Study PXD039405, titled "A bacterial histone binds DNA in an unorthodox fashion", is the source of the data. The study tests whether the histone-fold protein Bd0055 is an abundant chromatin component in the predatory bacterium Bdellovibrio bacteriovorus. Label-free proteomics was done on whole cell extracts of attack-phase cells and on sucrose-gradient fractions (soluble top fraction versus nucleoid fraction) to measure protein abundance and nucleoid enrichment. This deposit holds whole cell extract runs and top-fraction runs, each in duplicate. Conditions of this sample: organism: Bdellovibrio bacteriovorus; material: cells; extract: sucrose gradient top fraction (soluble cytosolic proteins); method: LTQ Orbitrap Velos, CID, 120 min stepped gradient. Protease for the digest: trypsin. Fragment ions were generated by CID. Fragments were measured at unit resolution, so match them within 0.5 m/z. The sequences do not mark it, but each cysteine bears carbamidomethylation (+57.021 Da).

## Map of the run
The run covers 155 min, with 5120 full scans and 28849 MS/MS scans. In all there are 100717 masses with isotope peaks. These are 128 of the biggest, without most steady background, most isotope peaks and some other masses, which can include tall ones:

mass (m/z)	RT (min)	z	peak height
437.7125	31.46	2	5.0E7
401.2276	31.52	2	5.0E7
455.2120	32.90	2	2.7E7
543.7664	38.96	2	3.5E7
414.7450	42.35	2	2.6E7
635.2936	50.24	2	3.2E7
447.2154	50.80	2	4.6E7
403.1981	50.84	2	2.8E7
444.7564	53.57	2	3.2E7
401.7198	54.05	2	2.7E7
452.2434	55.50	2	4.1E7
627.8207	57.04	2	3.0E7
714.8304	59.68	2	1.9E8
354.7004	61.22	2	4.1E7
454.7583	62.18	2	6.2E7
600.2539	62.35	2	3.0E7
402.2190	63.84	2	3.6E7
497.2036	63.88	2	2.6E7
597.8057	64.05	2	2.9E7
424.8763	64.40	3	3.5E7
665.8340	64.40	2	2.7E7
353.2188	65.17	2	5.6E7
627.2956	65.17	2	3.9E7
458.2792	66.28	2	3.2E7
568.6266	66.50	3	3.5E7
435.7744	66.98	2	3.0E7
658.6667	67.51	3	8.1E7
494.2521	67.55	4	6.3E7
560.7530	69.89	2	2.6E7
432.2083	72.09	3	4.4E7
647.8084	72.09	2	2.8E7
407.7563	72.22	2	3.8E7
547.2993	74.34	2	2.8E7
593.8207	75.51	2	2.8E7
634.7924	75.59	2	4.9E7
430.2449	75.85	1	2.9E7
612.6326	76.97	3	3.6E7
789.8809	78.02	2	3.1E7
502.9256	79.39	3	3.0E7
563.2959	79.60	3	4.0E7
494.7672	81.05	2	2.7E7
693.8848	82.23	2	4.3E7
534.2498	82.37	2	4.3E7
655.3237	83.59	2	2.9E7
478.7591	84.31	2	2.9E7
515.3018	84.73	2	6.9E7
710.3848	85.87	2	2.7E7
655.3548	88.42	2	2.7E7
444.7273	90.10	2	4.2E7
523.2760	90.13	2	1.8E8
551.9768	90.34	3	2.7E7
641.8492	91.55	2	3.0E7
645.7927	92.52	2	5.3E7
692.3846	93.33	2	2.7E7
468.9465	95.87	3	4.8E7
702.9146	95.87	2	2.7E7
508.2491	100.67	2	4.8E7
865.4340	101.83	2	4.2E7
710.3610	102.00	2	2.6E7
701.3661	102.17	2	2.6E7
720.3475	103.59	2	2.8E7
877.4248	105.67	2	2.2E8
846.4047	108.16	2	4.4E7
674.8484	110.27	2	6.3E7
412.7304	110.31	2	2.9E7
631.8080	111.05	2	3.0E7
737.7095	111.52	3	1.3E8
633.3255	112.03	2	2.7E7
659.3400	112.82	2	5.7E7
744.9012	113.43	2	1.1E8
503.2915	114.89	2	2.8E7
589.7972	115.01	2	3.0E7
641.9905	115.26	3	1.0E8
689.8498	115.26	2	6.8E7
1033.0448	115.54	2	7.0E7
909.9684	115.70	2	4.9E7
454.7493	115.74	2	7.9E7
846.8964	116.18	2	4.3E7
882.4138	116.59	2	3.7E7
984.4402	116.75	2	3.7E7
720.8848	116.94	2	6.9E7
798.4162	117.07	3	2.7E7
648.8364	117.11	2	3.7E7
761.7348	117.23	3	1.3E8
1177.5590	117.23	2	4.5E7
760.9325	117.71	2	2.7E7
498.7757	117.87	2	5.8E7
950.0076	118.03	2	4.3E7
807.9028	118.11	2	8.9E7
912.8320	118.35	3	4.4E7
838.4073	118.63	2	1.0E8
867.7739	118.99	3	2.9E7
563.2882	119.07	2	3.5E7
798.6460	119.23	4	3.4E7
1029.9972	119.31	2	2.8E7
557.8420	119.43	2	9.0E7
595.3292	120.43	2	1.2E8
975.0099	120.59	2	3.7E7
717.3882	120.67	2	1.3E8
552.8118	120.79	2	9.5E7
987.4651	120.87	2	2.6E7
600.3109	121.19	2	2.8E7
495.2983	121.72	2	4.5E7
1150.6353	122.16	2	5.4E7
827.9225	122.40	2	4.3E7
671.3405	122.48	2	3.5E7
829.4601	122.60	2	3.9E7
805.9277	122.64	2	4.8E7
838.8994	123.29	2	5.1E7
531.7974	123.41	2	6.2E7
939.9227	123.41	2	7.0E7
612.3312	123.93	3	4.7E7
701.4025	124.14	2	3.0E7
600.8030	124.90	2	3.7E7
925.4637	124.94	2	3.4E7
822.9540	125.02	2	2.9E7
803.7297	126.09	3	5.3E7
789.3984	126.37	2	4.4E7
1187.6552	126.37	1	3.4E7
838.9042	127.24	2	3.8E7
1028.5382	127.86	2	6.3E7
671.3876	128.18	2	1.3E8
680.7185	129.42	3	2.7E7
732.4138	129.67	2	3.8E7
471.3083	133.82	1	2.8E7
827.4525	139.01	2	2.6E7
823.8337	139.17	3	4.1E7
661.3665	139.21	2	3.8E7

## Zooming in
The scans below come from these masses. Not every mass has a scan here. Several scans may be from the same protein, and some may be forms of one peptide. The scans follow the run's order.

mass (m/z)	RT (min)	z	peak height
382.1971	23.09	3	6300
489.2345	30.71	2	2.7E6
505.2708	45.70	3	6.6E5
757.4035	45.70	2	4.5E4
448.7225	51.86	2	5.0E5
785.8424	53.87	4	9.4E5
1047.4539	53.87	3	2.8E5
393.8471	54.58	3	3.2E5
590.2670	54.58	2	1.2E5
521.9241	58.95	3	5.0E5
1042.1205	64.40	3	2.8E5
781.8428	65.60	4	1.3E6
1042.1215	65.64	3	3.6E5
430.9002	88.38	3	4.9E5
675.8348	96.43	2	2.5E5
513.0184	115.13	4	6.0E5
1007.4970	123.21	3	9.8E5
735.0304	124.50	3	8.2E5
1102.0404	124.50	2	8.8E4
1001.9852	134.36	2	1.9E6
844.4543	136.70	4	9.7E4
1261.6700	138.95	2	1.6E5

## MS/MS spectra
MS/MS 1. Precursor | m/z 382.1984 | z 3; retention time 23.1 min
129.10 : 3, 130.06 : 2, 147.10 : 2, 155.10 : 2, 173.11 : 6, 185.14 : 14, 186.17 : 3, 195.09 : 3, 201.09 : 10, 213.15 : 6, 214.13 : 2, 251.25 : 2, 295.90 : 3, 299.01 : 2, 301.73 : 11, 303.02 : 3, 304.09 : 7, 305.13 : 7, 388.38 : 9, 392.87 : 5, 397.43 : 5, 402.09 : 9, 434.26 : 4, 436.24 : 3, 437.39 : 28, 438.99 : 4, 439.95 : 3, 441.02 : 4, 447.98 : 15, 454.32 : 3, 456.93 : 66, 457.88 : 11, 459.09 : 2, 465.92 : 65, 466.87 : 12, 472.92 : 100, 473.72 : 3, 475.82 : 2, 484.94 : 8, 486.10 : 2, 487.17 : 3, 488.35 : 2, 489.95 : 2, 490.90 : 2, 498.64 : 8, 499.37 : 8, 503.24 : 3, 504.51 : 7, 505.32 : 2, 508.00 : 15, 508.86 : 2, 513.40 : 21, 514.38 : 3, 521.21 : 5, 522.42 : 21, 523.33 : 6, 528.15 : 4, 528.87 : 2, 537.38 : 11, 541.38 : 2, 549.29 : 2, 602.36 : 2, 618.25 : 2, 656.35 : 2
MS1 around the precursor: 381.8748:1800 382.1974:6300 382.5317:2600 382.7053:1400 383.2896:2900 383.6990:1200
Ion assignments: none made
Leading candidate: none found

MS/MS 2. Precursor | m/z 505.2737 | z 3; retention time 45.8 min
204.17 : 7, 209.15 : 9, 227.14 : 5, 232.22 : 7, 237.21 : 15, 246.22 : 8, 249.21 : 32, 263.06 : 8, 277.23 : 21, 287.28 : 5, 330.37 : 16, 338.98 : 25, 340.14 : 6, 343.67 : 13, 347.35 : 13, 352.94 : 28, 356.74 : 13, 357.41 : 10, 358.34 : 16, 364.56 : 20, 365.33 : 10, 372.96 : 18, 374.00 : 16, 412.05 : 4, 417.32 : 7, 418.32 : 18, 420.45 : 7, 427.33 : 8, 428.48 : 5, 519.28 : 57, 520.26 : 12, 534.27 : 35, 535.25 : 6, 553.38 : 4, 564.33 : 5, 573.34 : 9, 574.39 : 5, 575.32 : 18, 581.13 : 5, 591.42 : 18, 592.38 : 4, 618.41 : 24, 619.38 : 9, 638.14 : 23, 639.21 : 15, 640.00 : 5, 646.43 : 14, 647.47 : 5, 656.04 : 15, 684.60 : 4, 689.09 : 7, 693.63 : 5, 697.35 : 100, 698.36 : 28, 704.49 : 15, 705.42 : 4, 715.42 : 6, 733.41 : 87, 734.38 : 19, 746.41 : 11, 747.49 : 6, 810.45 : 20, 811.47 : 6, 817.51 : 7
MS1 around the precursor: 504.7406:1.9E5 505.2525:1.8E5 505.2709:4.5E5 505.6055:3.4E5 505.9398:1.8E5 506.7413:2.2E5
Ion assignments: 204.17 (y2) | 534.27 (y5) | 697.35 (y6) | 810.45 (y7) | 575.32 (y10++) | 689.09 (y12++) | 237.21 (b2) | 704.49 (b6) | 352.94 (b6++) | 817.51 (b7) | 656.04 (b11++) | 684.60 (b12++) | 573.34 (b5-H2O) | 209.15 (a2) | 591.42 (b5 or b10++) | 535.25 (y5 isotope) | 698.36 (y6 isotope) | 705.42 (b6 isotope) | 811.47 (y7 isotope)
Leading candidate: HVKPELIYSNEGK
Chance of being right: 0.99
Also possible: -
From: Uncharacterized protein (Bd0857, Q6MPJ6)

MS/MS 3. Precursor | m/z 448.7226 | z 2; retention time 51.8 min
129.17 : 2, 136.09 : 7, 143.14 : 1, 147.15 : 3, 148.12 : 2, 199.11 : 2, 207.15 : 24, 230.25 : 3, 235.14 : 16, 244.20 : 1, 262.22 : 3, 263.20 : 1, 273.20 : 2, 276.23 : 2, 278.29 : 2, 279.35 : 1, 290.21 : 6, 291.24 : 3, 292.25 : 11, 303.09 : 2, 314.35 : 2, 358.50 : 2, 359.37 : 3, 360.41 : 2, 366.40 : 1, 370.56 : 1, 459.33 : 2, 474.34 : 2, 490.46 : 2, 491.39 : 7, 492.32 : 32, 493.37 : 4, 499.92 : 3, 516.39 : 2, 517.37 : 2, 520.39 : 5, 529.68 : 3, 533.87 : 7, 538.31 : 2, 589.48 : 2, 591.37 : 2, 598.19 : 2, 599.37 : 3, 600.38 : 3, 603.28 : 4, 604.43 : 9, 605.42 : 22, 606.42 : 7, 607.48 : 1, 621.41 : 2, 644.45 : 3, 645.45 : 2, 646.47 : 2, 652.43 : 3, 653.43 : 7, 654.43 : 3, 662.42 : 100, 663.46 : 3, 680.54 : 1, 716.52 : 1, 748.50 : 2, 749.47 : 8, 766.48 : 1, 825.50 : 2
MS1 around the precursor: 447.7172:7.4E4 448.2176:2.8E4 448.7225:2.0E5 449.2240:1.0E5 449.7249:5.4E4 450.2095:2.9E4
Ion assignments: 148.12 (y1) | 492.32 (y4) | 605.42 (y5) | 662.42 (y6) | 235.14 (b2) | 292.25 (b3) | 520.39 (b5) | 749.47 (b7) | 359.37 (y3-H2O) | 644.45 (y6-H2O) | 603.28 (b6-H2O) | 207.15 (a2) | 136.09 (imm. Y) | 493.37 (y4 isotope) | 606.42 (y5 isotope) | 663.46 (y6 isotope)
Leading candidate: AYGIDTKE
Chance of being right: 0.99
Also possible: -
From: Nitrogen assimilation regulatory protein NtrX (ntrX, Q6MIW1)

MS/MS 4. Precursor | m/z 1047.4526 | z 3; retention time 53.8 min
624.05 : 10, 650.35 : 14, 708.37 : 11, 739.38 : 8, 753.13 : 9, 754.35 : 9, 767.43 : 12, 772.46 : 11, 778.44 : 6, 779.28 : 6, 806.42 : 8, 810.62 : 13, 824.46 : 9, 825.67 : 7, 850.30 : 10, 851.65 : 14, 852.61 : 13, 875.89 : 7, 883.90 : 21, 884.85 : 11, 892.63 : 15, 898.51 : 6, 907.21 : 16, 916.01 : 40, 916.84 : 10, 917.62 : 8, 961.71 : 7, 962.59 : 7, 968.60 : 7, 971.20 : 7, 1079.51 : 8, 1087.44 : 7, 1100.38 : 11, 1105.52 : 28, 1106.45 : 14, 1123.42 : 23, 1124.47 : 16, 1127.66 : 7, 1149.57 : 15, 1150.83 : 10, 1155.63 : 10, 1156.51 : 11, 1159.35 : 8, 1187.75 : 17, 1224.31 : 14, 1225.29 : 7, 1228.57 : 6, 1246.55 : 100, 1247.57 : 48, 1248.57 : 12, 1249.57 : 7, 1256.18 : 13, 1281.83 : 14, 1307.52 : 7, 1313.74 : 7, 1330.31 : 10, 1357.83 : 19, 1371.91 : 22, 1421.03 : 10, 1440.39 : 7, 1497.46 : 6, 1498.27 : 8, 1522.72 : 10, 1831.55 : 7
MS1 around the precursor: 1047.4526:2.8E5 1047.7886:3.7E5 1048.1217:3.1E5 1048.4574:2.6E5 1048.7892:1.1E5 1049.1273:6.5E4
Ion assignments: 650.35 (y6) | 779.28 (y7) | 850.30 (y8) | 1149.57 (y11) | 1246.55 (y12) | 624.05 (y12++) | 892.63 (y16++) | 1159.35 (y21++) | 1187.75 (y22++) | 1256.18 (y23++) | 1313.74 (y24++) | 1421.03 (y26++) | 971.20 (y27+++) | 767.43 (b8) | 824.46 (b9) | 1123.42 (b12) | 753.13 (b15++) | 810.62 (b16++) | 1281.83 (b25++) | 1440.39 (b28++) | 1228.57 (y12-H2O) | 806.42 (b9-H2O) | 1105.52 (b12-H2O) | 739.38 (a8) | 1106.45 (b12-H2O isotope) | 1124.47 (b12 isotope) | 1247.57 (y12 isotope)
Leading candidate: SAAAVDDHGPTTPHM[Oxidation]DM[Oxidation]QPPTTAEASTEDK
Chance of being right: 0.99
Also possible: -
From: Restriction endonuclease type I HsdR N-terminal domain-containing protein (Bd2673, Q6MJU5)

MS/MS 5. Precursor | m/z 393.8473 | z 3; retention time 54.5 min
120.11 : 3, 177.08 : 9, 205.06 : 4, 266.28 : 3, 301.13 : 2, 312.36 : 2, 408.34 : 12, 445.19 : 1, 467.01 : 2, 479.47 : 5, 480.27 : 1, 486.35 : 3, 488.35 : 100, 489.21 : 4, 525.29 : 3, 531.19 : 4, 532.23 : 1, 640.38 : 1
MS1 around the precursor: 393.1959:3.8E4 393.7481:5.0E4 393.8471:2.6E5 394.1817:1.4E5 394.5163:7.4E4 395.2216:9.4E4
Ion assignments: 531.19 (y5) | 266.28 (y5++) | 408.34 (y7++) | 488.35 (y8++) | 205.06 (b2) | 177.08 (a2) | 120.11 (imm. F) | 532.23 (y5 isotope)
Leading candidate: GFCFHPESAK
Chance of being right: 0.90
Also possible: -
From: Uncharacterized protein (Bd0857, Q6MPJ6)

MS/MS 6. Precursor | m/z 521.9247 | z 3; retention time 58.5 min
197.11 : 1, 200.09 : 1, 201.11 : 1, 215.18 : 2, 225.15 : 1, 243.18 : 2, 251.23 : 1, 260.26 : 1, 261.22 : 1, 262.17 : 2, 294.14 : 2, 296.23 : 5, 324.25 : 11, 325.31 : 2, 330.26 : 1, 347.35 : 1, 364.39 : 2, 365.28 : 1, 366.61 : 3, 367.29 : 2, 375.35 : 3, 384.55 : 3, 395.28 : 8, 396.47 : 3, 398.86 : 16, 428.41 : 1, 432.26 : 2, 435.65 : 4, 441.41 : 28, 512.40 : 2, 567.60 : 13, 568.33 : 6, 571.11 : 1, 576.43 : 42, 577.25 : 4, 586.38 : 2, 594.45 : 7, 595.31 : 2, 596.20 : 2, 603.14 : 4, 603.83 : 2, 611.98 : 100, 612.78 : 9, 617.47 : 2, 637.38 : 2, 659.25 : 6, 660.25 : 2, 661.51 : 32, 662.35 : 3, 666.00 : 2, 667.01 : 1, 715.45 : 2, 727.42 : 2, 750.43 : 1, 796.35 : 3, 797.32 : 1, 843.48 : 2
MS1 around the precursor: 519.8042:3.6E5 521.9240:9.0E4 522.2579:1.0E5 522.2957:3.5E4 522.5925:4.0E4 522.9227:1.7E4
Ion assignments: 262.17 (y2) | 659.25 (y5) | 796.35 (y6) | 398.86 (y6++) | 576.43 (y9++) | 611.98 (y10++) | 661.51 (y11++) | 441.41 (y11+++) | 243.18 (b2) | 324.25 (b3-H2O) | 395.28 (b4-H2O) | 637.38 (b6-H2O) | 567.60 (y9-H2O++ or y9-NH3++) | 660.25 (y5 isotope) | 797.32 (y6 isotope)
Leading candidate: ELVAQNIHYM[Oxidation]SSR
Chance of being right: 0.99
Also possible: -
From: Nitrogen assimilation regulatory protein NtrX (ntrX, Q6MIW1)

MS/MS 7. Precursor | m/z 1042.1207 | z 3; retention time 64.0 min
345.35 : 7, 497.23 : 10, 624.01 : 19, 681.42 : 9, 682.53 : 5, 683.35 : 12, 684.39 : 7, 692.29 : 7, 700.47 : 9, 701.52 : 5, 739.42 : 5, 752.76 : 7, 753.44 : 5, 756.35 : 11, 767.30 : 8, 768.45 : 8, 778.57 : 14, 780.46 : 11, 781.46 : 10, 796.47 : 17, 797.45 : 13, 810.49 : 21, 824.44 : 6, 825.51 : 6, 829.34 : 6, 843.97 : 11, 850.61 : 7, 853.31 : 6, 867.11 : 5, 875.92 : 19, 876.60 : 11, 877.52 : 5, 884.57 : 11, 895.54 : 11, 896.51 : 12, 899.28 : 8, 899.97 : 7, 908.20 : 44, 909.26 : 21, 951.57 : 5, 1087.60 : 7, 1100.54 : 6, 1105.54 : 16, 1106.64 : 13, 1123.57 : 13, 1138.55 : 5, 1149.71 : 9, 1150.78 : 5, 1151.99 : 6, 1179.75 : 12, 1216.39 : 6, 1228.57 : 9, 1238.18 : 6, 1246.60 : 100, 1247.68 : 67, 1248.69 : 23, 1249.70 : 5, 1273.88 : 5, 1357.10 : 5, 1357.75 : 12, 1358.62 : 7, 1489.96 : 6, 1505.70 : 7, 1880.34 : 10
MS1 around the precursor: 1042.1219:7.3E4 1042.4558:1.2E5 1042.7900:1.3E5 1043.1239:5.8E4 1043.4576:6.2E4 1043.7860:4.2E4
Relative to scan 4, the neutral mass is about 16.00 Da lighter. Shared peaks include scan 4's b9, b12, b15++, b16++, y8, y11, y12 and y12++. Shifted by that mass, divided by the ion's charge: that scan's b25++ to 1273.88, y16++ to 884.57, y22++ to 1179.75.
Ion assignments: 850.61 (y8) | 951.57 (y9) | 1149.71 (y11) | 1246.60 (y12) | 624.01 (y12++) | 1505.70 (y14) | 884.57 (y16++) | 1179.75 (y22++) | 767.30 (b8) | 824.44 (b9) | 1123.57 (b12) | 1357.75 (b14) | 752.76 (b15++) | 810.49 (b16++) | 1087.60 (b21++) | 1238.18 (b24++) | 1273.88 (b25++) | 1489.96 (b29++) | 1228.57 (y12-H2O) | 497.23 (b6-H2O) | 1105.54 (b12-H2O) | 867.11 (b17-H2O++) | 739.42 (a8) | 796.47 (a9) | 1106.64 (b12-H2O isotope) | 1150.78 (y11 isotope) | 1247.68 (y12 isotope) | 1358.62 (b14 isotope)
Leading candidate: SAAAVDDHGPTTPHM[Oxidation]DMQPPTTAEASTEDK
Chance of being right: 0.95
Also possible: -
From: Restriction endonuclease type I HsdR N-terminal domain-containing protein (Bd2673, Q6MJU5)

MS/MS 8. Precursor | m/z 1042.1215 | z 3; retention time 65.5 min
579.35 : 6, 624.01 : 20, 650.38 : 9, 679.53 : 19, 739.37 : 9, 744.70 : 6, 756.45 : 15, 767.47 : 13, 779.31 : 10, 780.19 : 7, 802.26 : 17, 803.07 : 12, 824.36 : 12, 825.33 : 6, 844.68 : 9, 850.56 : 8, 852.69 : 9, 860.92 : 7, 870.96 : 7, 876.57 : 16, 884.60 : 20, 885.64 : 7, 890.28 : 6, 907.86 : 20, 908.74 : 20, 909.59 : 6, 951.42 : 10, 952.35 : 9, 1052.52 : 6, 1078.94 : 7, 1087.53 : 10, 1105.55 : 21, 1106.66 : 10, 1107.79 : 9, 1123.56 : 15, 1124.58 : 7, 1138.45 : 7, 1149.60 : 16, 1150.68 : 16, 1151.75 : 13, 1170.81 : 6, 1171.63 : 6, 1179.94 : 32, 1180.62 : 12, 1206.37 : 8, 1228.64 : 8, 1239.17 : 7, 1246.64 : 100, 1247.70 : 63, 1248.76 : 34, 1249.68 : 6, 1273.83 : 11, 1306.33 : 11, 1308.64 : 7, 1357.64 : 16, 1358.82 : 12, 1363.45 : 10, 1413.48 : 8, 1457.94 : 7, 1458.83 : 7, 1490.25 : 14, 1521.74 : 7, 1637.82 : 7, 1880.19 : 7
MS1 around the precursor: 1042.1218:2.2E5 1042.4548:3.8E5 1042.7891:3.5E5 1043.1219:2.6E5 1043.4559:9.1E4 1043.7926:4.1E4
Same precursor as scan 7. A modification may sit on another residue here, which would move the fragments between the two sites. The peaks in common include scan 7's b25++, y8, y9, y11, y12, y12++, y16++ and y22++.
Ion assignments: 579.35 (y5) | 650.38 (y6) | 779.31 (y7) | 850.56 (y8) | 951.42 (y9) | 1052.52 (y10) | 1149.60 (y11) | 1246.64 (y12) | 624.01 (y12++) | 1521.74 (y14) | 884.60 (y16++) | 1179.94 (y22++) | 870.96 (y24+++) | 1363.45 (y25++) | 767.47 (b8) | 824.36 (b9) | 1123.56 (b12) | 1357.64 (b14) | 679.53 (b14++) | 802.26 (b16++) | 1087.53 (b21++) | 1273.83 (b25++) | 1228.64 (y12-H2O) | 1239.17 (y23-H2O++) | 1105.55 (b12-H2O) | 739.37 (a8) | 825.33 (b9 isotope) | 1106.66 (b12-H2O isotope) | 1124.58 (b12 isotope) | 1247.70 (y12 isotope) | 1358.82 (b14 isotope)
Leading candidate: SAAAVDDHGPTTPHMDM[Oxidation]QPPTTAEASTEDK
Chance of being right: 0.95
Also possible: -
From: Restriction endonuclease type I HsdR N-terminal domain-containing protein (Bd2673, Q6MJU5)

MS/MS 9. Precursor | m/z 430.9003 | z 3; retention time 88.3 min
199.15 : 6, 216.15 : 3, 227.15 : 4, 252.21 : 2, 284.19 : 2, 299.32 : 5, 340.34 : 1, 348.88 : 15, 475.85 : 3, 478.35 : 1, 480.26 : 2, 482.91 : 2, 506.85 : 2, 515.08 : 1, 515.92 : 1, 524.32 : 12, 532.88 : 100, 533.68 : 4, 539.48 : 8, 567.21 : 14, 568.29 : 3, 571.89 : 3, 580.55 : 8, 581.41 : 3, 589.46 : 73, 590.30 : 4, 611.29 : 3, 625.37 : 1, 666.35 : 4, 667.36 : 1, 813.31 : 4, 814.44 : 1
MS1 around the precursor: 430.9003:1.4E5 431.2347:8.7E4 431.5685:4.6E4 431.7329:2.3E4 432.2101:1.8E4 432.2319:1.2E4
Ion assignments: 480.26 (y4) | 567.21 (y5) | 666.35 (y6) | 813.31 (y7) | 475.85 (y8++) | 532.88 (y9++) | 589.46 (y10++) | 227.15 (b2) | 625.37 (b5) | 199.15 (a2) | 568.29 (y5 isotope) | 667.36 (y6 isotope) | 814.44 (y7 isotope)
Leading candidate: ILNHFVSDAFK
Chance of being right: 0.99
Also possible: -
From: Uncharacterized protein (Bd0857, Q6MPJ6)

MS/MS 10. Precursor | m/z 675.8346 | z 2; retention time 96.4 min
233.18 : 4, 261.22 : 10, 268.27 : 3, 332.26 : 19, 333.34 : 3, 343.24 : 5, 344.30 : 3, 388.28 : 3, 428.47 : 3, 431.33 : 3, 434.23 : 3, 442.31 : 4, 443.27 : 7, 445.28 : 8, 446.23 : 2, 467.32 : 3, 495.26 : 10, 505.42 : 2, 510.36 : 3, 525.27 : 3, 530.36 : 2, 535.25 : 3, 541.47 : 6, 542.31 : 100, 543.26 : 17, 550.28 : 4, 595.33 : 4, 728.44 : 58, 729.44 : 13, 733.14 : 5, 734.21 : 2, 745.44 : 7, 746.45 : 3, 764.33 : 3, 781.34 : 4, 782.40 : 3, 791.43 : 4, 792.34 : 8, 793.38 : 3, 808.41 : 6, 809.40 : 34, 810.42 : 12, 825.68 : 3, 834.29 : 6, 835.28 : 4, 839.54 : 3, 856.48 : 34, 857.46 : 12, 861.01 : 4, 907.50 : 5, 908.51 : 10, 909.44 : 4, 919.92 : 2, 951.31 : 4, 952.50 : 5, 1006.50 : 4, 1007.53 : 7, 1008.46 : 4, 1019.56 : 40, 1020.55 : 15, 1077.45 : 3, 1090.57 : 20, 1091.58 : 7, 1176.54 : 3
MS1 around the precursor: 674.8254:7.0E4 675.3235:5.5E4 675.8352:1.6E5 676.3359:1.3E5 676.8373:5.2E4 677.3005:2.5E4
Ion assignments: 388.28 (y3) | 445.28 (y4) | 542.31 (y5) | 728.44 (y6) | 856.48 (y7) | 1019.56 (y8) | 510.36 (y8++) | 1090.57 (y9) | 261.22 (b2) | 332.26 (b3) | 495.26 (b4) | 809.40 (b6) | 1077.45 (b9) | 1176.54 (b10) | 525.27 (y5-NH3) | 839.54 (y7-NH3) | 791.43 (b6-H2O) | 792.34 (b6-NH3) | 233.18 (a2) | 467.32 (a4) | 595.33 (a5) | 446.23 (y4 isotope) | 543.26 (y5 isotope) | 729.44 (y6 isotope) | 793.38 (b6-NH3 isotope) | 810.42 (b6 isotope) | 857.46 (y7 isotope) | 1020.55 (y8 isotope) | 1091.58 (y9 isotope)
Leading candidate: M[Oxidation]LAYQWPGNVR
Chance of being right: 0.99
Also possible: -
From: Nitrogen assimilation regulatory protein NtrX (ntrX, Q6MIW1)

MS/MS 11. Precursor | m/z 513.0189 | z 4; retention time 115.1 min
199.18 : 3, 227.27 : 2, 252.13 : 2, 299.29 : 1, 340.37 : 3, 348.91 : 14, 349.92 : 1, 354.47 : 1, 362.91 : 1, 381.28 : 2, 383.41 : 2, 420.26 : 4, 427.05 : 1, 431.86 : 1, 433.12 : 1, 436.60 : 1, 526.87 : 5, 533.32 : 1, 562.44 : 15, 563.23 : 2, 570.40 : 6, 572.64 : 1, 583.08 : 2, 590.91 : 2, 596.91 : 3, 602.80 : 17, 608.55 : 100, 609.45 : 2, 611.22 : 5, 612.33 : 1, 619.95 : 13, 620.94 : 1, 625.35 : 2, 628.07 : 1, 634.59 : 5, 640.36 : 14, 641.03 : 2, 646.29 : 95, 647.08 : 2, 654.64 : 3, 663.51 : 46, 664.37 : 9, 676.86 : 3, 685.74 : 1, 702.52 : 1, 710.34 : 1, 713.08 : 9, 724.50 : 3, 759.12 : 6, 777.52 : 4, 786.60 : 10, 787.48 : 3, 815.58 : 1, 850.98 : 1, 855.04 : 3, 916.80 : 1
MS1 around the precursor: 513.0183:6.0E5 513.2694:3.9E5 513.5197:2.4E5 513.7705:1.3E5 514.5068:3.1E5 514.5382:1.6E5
Ion assignments: 420.26 (y4) | 777.52 (y7) | 526.87 (y9++) | 562.44 (y10++) | 619.95 (y11++) | 663.51 (y12++) | 713.08 (y13++) | 786.60 (y14++) | 855.04 (y15++) | 608.55 (y16+++) | 646.29 (y17+++) | 724.50 (b6) | 759.12 (b13++) | 199.18 (a2)
Leading candidate: ILNHFVSDAFKDELAMAK
Chance of being right: 0.99
Also possible: -
From: Uncharacterized protein (Bd0857, Q6MPJ6)

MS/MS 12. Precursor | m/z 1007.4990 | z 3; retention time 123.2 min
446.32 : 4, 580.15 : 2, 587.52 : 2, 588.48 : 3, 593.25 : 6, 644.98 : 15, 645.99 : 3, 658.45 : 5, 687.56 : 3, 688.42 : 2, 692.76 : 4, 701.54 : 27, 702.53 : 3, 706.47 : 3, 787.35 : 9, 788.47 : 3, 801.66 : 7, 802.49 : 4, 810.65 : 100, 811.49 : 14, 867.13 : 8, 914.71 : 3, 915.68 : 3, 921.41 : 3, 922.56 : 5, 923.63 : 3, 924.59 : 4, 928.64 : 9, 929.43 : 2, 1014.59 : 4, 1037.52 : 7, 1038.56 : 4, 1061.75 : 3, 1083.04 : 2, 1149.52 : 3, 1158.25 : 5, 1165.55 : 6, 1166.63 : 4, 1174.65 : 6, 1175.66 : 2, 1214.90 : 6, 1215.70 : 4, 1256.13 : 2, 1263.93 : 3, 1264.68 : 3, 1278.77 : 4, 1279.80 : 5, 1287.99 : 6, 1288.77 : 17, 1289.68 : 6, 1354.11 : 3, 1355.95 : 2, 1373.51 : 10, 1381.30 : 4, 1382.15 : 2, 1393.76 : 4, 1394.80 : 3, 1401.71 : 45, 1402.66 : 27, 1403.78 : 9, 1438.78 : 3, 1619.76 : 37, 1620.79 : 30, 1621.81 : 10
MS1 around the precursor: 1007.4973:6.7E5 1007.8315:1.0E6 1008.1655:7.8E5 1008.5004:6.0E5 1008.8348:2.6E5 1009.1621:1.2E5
Ion assignments: 446.32 (y4) | 593.25 (y5) | 706.47 (y6) | 922.56 (y8) | 1037.52 (y9) | 1165.55 (y10) | 1278.77 (y11) | 1393.76 (y12) | 1619.76 (y14) | 810.65 (y14++) | 867.13 (y15++) | 658.45 (b6) | 787.35 (b7) | 1014.59 (b9) | 1174.65 (b10) | 644.98 (b12++) | 1401.71 (b13) | 701.54 (b13++) | 928.64 (b17++) | 1158.25 (b21++) | 1373.51 (b25++) | 788.47 (b7 isotope) | 923.63 (y8 isotope) | 1038.56 (y9 isotope) | 1166.63 (y10 isotope) | 1175.66 (b10 isotope) | 1394.80 (y12 isotope) | 1402.66 (b13 isotope) | 1620.79 (y14 isotope)
Leading candidate: ASRPFVEINCGGIPEDLQDSEIFGIEK
Chance of being right: 0.99
Also possible: -
From: Nitrogen assimilation regulatory protein NtrX (ntrX, Q6MIW1)

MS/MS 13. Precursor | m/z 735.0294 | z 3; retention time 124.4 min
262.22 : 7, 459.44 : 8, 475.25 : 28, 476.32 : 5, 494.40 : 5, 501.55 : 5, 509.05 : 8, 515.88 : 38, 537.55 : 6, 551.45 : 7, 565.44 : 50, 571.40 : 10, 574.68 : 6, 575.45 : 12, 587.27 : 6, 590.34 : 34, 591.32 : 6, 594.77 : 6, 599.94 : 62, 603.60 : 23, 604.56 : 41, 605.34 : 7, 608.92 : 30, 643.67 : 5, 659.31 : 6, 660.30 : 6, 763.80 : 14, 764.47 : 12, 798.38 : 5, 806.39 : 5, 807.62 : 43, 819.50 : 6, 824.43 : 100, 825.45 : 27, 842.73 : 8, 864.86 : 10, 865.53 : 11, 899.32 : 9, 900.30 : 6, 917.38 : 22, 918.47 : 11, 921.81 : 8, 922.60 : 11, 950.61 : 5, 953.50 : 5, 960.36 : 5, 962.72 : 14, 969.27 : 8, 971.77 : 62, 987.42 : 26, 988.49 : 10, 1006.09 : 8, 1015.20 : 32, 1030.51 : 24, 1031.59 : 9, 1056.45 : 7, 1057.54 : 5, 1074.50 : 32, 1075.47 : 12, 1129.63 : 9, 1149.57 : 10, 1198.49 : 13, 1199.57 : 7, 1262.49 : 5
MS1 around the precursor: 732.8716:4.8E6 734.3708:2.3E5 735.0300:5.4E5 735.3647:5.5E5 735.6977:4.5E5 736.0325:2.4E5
Ion assignments: 262.22 (y2) | 475.25 (y4) | 590.34 (y5) | 824.43 (y7) | 987.42 (y8) | 494.40 (y8++) | 1074.50 (y9) | 587.27 (y10++) | 969.27 (y17++) | 917.38 (b8) | 459.44 (b8++) | 1030.51 (b9) | 515.88 (b9++) | 1129.63 (b10) | 565.44 (b10++) | 608.92 (b11++) | 763.80 (b13++) | 807.62 (b14++) | 864.86 (b15++) | 971.77 (b17++) | 1015.20 (b18++) | 659.31 (y6-H2O) | 806.39 (y7-H2O) | 1056.45 (y9-H2O) | 899.32 (b8-H2O) | 599.94 (b11-H2O++) | 962.72 (b17-H2O++) | 1006.09 (b18-H2O++) | 476.32 (y4 isotope) | 591.32 (y5 isotope) | 825.45 (y7 isotope) | 900.30 (b8-H2O isotope) | 918.47 (b8 isotope) | 988.49 (y8 isotope) | 1031.59 (b9 isotope) | 1057.54 (y9-H2O isotope) | 1075.47 (y9 isotope)
Leading candidate: EHPEDIPVLVSYFSDNVSR
Chance of being right: 0.99
Also possible: -
From: Nitrogen assimilation regulatory protein NtrX (ntrX, Q6MIW1)

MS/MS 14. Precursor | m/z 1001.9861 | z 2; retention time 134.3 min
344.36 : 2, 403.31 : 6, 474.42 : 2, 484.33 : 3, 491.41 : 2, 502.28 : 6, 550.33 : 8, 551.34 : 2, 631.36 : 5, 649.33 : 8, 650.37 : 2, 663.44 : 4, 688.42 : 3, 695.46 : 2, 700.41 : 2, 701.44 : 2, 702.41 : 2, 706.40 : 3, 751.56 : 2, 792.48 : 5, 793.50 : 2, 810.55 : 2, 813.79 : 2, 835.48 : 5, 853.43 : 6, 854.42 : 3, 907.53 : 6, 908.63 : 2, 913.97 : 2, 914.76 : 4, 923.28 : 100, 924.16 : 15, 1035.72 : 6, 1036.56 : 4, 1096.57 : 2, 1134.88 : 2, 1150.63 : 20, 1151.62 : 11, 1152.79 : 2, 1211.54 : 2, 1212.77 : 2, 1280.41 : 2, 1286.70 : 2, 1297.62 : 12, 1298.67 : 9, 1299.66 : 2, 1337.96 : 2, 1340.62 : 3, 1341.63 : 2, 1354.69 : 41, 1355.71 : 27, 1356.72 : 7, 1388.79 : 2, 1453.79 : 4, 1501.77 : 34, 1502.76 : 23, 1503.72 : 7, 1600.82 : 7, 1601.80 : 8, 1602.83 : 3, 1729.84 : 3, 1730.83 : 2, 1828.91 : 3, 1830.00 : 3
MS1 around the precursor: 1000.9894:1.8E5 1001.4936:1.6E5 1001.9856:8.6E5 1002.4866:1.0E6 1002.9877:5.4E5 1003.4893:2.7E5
Ion assignments: 550.33 (y4) | 663.44 (y5) | 792.48 (y6) | 907.53 (y7) | 1035.72 (y8) | 1150.63 (y9) | 1297.62 (y10) | 1354.69 (y11) | 1501.77 (y12) | 751.56 (y12++) | 923.28 (y15++) | 502.28 (b5) | 706.40 (b7) | 853.43 (b8) | 1096.57 (b10) | 1211.54 (b11) | 1340.62 (b12) | 1453.79 (b13) | 1828.91 (b16) | 913.97 (y15-H2O++) | 484.33 (b5-H2O) | 631.36 (b6-H2O) | 688.42 (b7-H2O) | 835.48 (b8-H2O) | 551.34 (y4 isotope) | 793.50 (y6 isotope) | 854.42 (b8 isotope) | 908.63 (y7 isotope) | 1036.56 (y8 isotope) | 1151.62 (y9 isotope) | 1298.67 (y10 isotope) | 1341.63 (b12 isotope) | 1355.71 (y11 isotope) | 1502.76 (y12 isotope) | 1830.00 (b16 isotope)
Leading candidate: ASPFVFGFDQDELFEVR
Chance of being right: 0.99
Also possible: -
From: Uncharacterized protein (Bd0857, Q6MPJ6)

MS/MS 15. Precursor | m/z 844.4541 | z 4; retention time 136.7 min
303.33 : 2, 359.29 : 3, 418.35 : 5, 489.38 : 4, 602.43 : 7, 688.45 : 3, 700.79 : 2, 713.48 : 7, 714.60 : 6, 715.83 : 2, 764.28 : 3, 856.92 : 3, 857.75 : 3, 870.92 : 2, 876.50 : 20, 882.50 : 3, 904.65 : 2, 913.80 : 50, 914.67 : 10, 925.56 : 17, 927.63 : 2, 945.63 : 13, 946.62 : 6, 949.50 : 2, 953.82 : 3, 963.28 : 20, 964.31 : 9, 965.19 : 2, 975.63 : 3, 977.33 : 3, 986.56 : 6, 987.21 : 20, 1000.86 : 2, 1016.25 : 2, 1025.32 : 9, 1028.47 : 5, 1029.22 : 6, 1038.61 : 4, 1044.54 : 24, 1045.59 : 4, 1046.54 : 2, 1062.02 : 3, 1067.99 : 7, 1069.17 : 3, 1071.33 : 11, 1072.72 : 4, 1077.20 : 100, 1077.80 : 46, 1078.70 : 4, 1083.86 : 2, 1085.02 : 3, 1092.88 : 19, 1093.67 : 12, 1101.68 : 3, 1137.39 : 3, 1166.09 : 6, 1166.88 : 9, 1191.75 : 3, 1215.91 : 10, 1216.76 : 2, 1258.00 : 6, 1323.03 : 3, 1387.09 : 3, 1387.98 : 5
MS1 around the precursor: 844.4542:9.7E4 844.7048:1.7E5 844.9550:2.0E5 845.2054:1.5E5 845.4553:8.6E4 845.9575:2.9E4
Ion assignments: 303.33 (y3) | 418.35 (y4) | 489.38 (y5) | 602.43 (y6) | 945.63 (y9) | 1044.54 (y10) | 1191.75 (y11) | 1101.68 (b11) | 856.92 (b17++) | 913.80 (b18++) | 1092.88 (b21++) | 1166.09 (b22++) | 1215.91 (b23++) | 1323.03 (b25++) | 963.28 (b27+++) | 1025.32 (b29+++) | 1077.20 (b31+++) | 713.48 (y7-H2O) | 927.63 (y9-H2O) | 1071.33 (b31-H2O+++ or b31-NH3+++) | 946.62 (y9 isotope) | 1045.59 (y10 isotope)
Leading candidate: RGDEVVTSSGILGRVEGITEQFVTLEIADGVK
Chance of being right: 0.99
Also possible: -
From: Sec translocon accessory complex subunit YajC (yajC, Q6MKZ1)

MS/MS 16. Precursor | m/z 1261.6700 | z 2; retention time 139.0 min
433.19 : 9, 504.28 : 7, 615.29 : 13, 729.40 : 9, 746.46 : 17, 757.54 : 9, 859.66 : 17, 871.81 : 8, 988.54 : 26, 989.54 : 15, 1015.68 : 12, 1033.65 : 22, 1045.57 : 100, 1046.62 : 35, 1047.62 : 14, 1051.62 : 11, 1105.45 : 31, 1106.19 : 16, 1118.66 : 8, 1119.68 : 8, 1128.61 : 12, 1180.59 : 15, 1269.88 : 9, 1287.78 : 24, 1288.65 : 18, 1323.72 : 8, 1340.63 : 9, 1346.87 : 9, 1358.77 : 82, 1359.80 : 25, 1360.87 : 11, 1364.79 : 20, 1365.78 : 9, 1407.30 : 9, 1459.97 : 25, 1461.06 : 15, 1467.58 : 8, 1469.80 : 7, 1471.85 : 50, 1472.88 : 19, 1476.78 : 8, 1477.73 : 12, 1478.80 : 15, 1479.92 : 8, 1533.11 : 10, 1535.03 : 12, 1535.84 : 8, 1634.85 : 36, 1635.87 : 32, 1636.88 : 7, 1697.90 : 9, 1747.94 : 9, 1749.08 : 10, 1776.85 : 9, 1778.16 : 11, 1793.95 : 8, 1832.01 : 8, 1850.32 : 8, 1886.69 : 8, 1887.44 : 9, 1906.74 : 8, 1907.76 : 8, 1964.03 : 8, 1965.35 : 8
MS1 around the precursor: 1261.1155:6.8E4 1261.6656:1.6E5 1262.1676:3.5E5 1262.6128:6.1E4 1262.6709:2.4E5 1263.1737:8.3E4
Ion assignments: 433.19 (y4) | 504.28 (y5) | 746.46 (y7) | 859.66 (y8) | 988.54 (y9) | 1045.57 (y10) | 1287.78 (y12) | 1358.77 (y13) | 1471.85 (y14) | 1634.85 (y15) | 1747.94 (y16) | 1051.62 (b10) | 1364.79 (b13) | 1477.73 (b14) | 1535.03 (b15) | 615.29 (y6-NH3) | 729.40 (y7-NH3) | 1832.01 (y17-NH3) | 757.54 (b8-H2O) | 1033.65 (b10-H2O) | 1346.87 (b13-H2O) | 989.54 (y9 isotope) | 1046.62 (y10 isotope) | 1288.65 (y12 isotope) | 1359.80 (y13 isotope) | 1365.78 (b13 isotope) | 1472.88 (y14 isotope) | 1535.84 (b15 isotope) | 1635.87 (y15 isotope) | 1749.08 (y16 isotope)
Leading candidate: LDLAFGGTLYIAEIGELNQAAQSK
Chance of being right: 0.99
Also possible: -
From: Nitrogen assimilation regulatory protein NtrX (ntrX, Q6MIW1)

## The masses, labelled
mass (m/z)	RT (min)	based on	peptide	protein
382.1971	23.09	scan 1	not assigned	-
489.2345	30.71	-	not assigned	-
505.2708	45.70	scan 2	HVKPELIYSNEGK	Uncharacterized protein (Q6MPJ6)
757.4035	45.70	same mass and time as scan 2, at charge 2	HVKPELIYSNEGK	Uncharacterized protein (Q6MPJ6)
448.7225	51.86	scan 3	AYGIDTKE	ntrX
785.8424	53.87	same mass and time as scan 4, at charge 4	SAAAVDDHGPTTPHM[Oxidation]DM[Oxidation]QPPTTAEASTEDK	Restriction endonuclease type I HsdR N-terminal domain-containing protein (Q6MJU5)
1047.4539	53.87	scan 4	SAAAVDDHGPTTPHM[Oxidation]DM[Oxidation]QPPTTAEASTEDK	Restriction endonuclease type I HsdR N-terminal domain-containing protein (Q6MJU5)
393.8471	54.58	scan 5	GFCFHPESAK	Uncharacterized protein (Q6MPJ6)
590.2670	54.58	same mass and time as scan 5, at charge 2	GFCFHPESAK	Uncharacterized protein (Q6MPJ6)
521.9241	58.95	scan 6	ELVAQNIHYM[Oxidation]SSR	ntrX
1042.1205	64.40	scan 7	SAAAVDDHGPTTPHM[Oxidation]DMQPPTTAEASTEDK	Restriction endonuclease type I HsdR N-terminal domain-containing protein (Q6MJU5)
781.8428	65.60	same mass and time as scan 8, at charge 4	SAAAVDDHGPTTPHMDM[Oxidation]QPPTTAEASTEDK	Restriction endonuclease type I HsdR N-terminal domain-containing protein (Q6MJU5)
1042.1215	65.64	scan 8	SAAAVDDHGPTTPHMDM[Oxidation]QPPTTAEASTEDK	Restriction endonuclease type I HsdR N-terminal domain-containing protein (Q6MJU5)
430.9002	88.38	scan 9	ILNHFVSDAFK	Uncharacterized protein (Q6MPJ6)
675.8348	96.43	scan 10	M[Oxidation]LAYQWPGNVR	ntrX
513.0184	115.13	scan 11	ILNHFVSDAFKDELAMAK	Uncharacterized protein (Q6MPJ6)
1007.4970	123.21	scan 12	ASRPFVEINCGGIPEDLQDSEIFGIEK	ntrX
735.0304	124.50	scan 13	EHPEDIPVLVSYFSDNVSR	ntrX
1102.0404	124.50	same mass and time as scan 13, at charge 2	EHPEDIPVLVSYFSDNVSR	ntrX
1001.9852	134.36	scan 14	ASPFVFGFDQDELFEVR	Uncharacterized protein (Q6MPJ6)
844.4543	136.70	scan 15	RGDEVVTSSGILGRVEGITEQFVTLEIADGVK	yajC
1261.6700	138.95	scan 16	LDLAFGGTLYIAEIGELNQAAQSK	ntrX

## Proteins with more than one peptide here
- Scans 2, 5, 9, 11 and 14: 5 peptides of Uncharacterized protein (Bd0857, Q6MPJ6). These scans cover residues 11-28, 132-148, 161-170 and 207-219 of its 222 residues.
- Scans 3, 6, 10, 12, 13 and 16: 6 peptides of Nitrogen assimilation regulatory protein NtrX (ntrX, Q6MIW1). These scans cover residues 179-218, 232-255, 317-335, 352-362 and 450-457 of its 457 residues.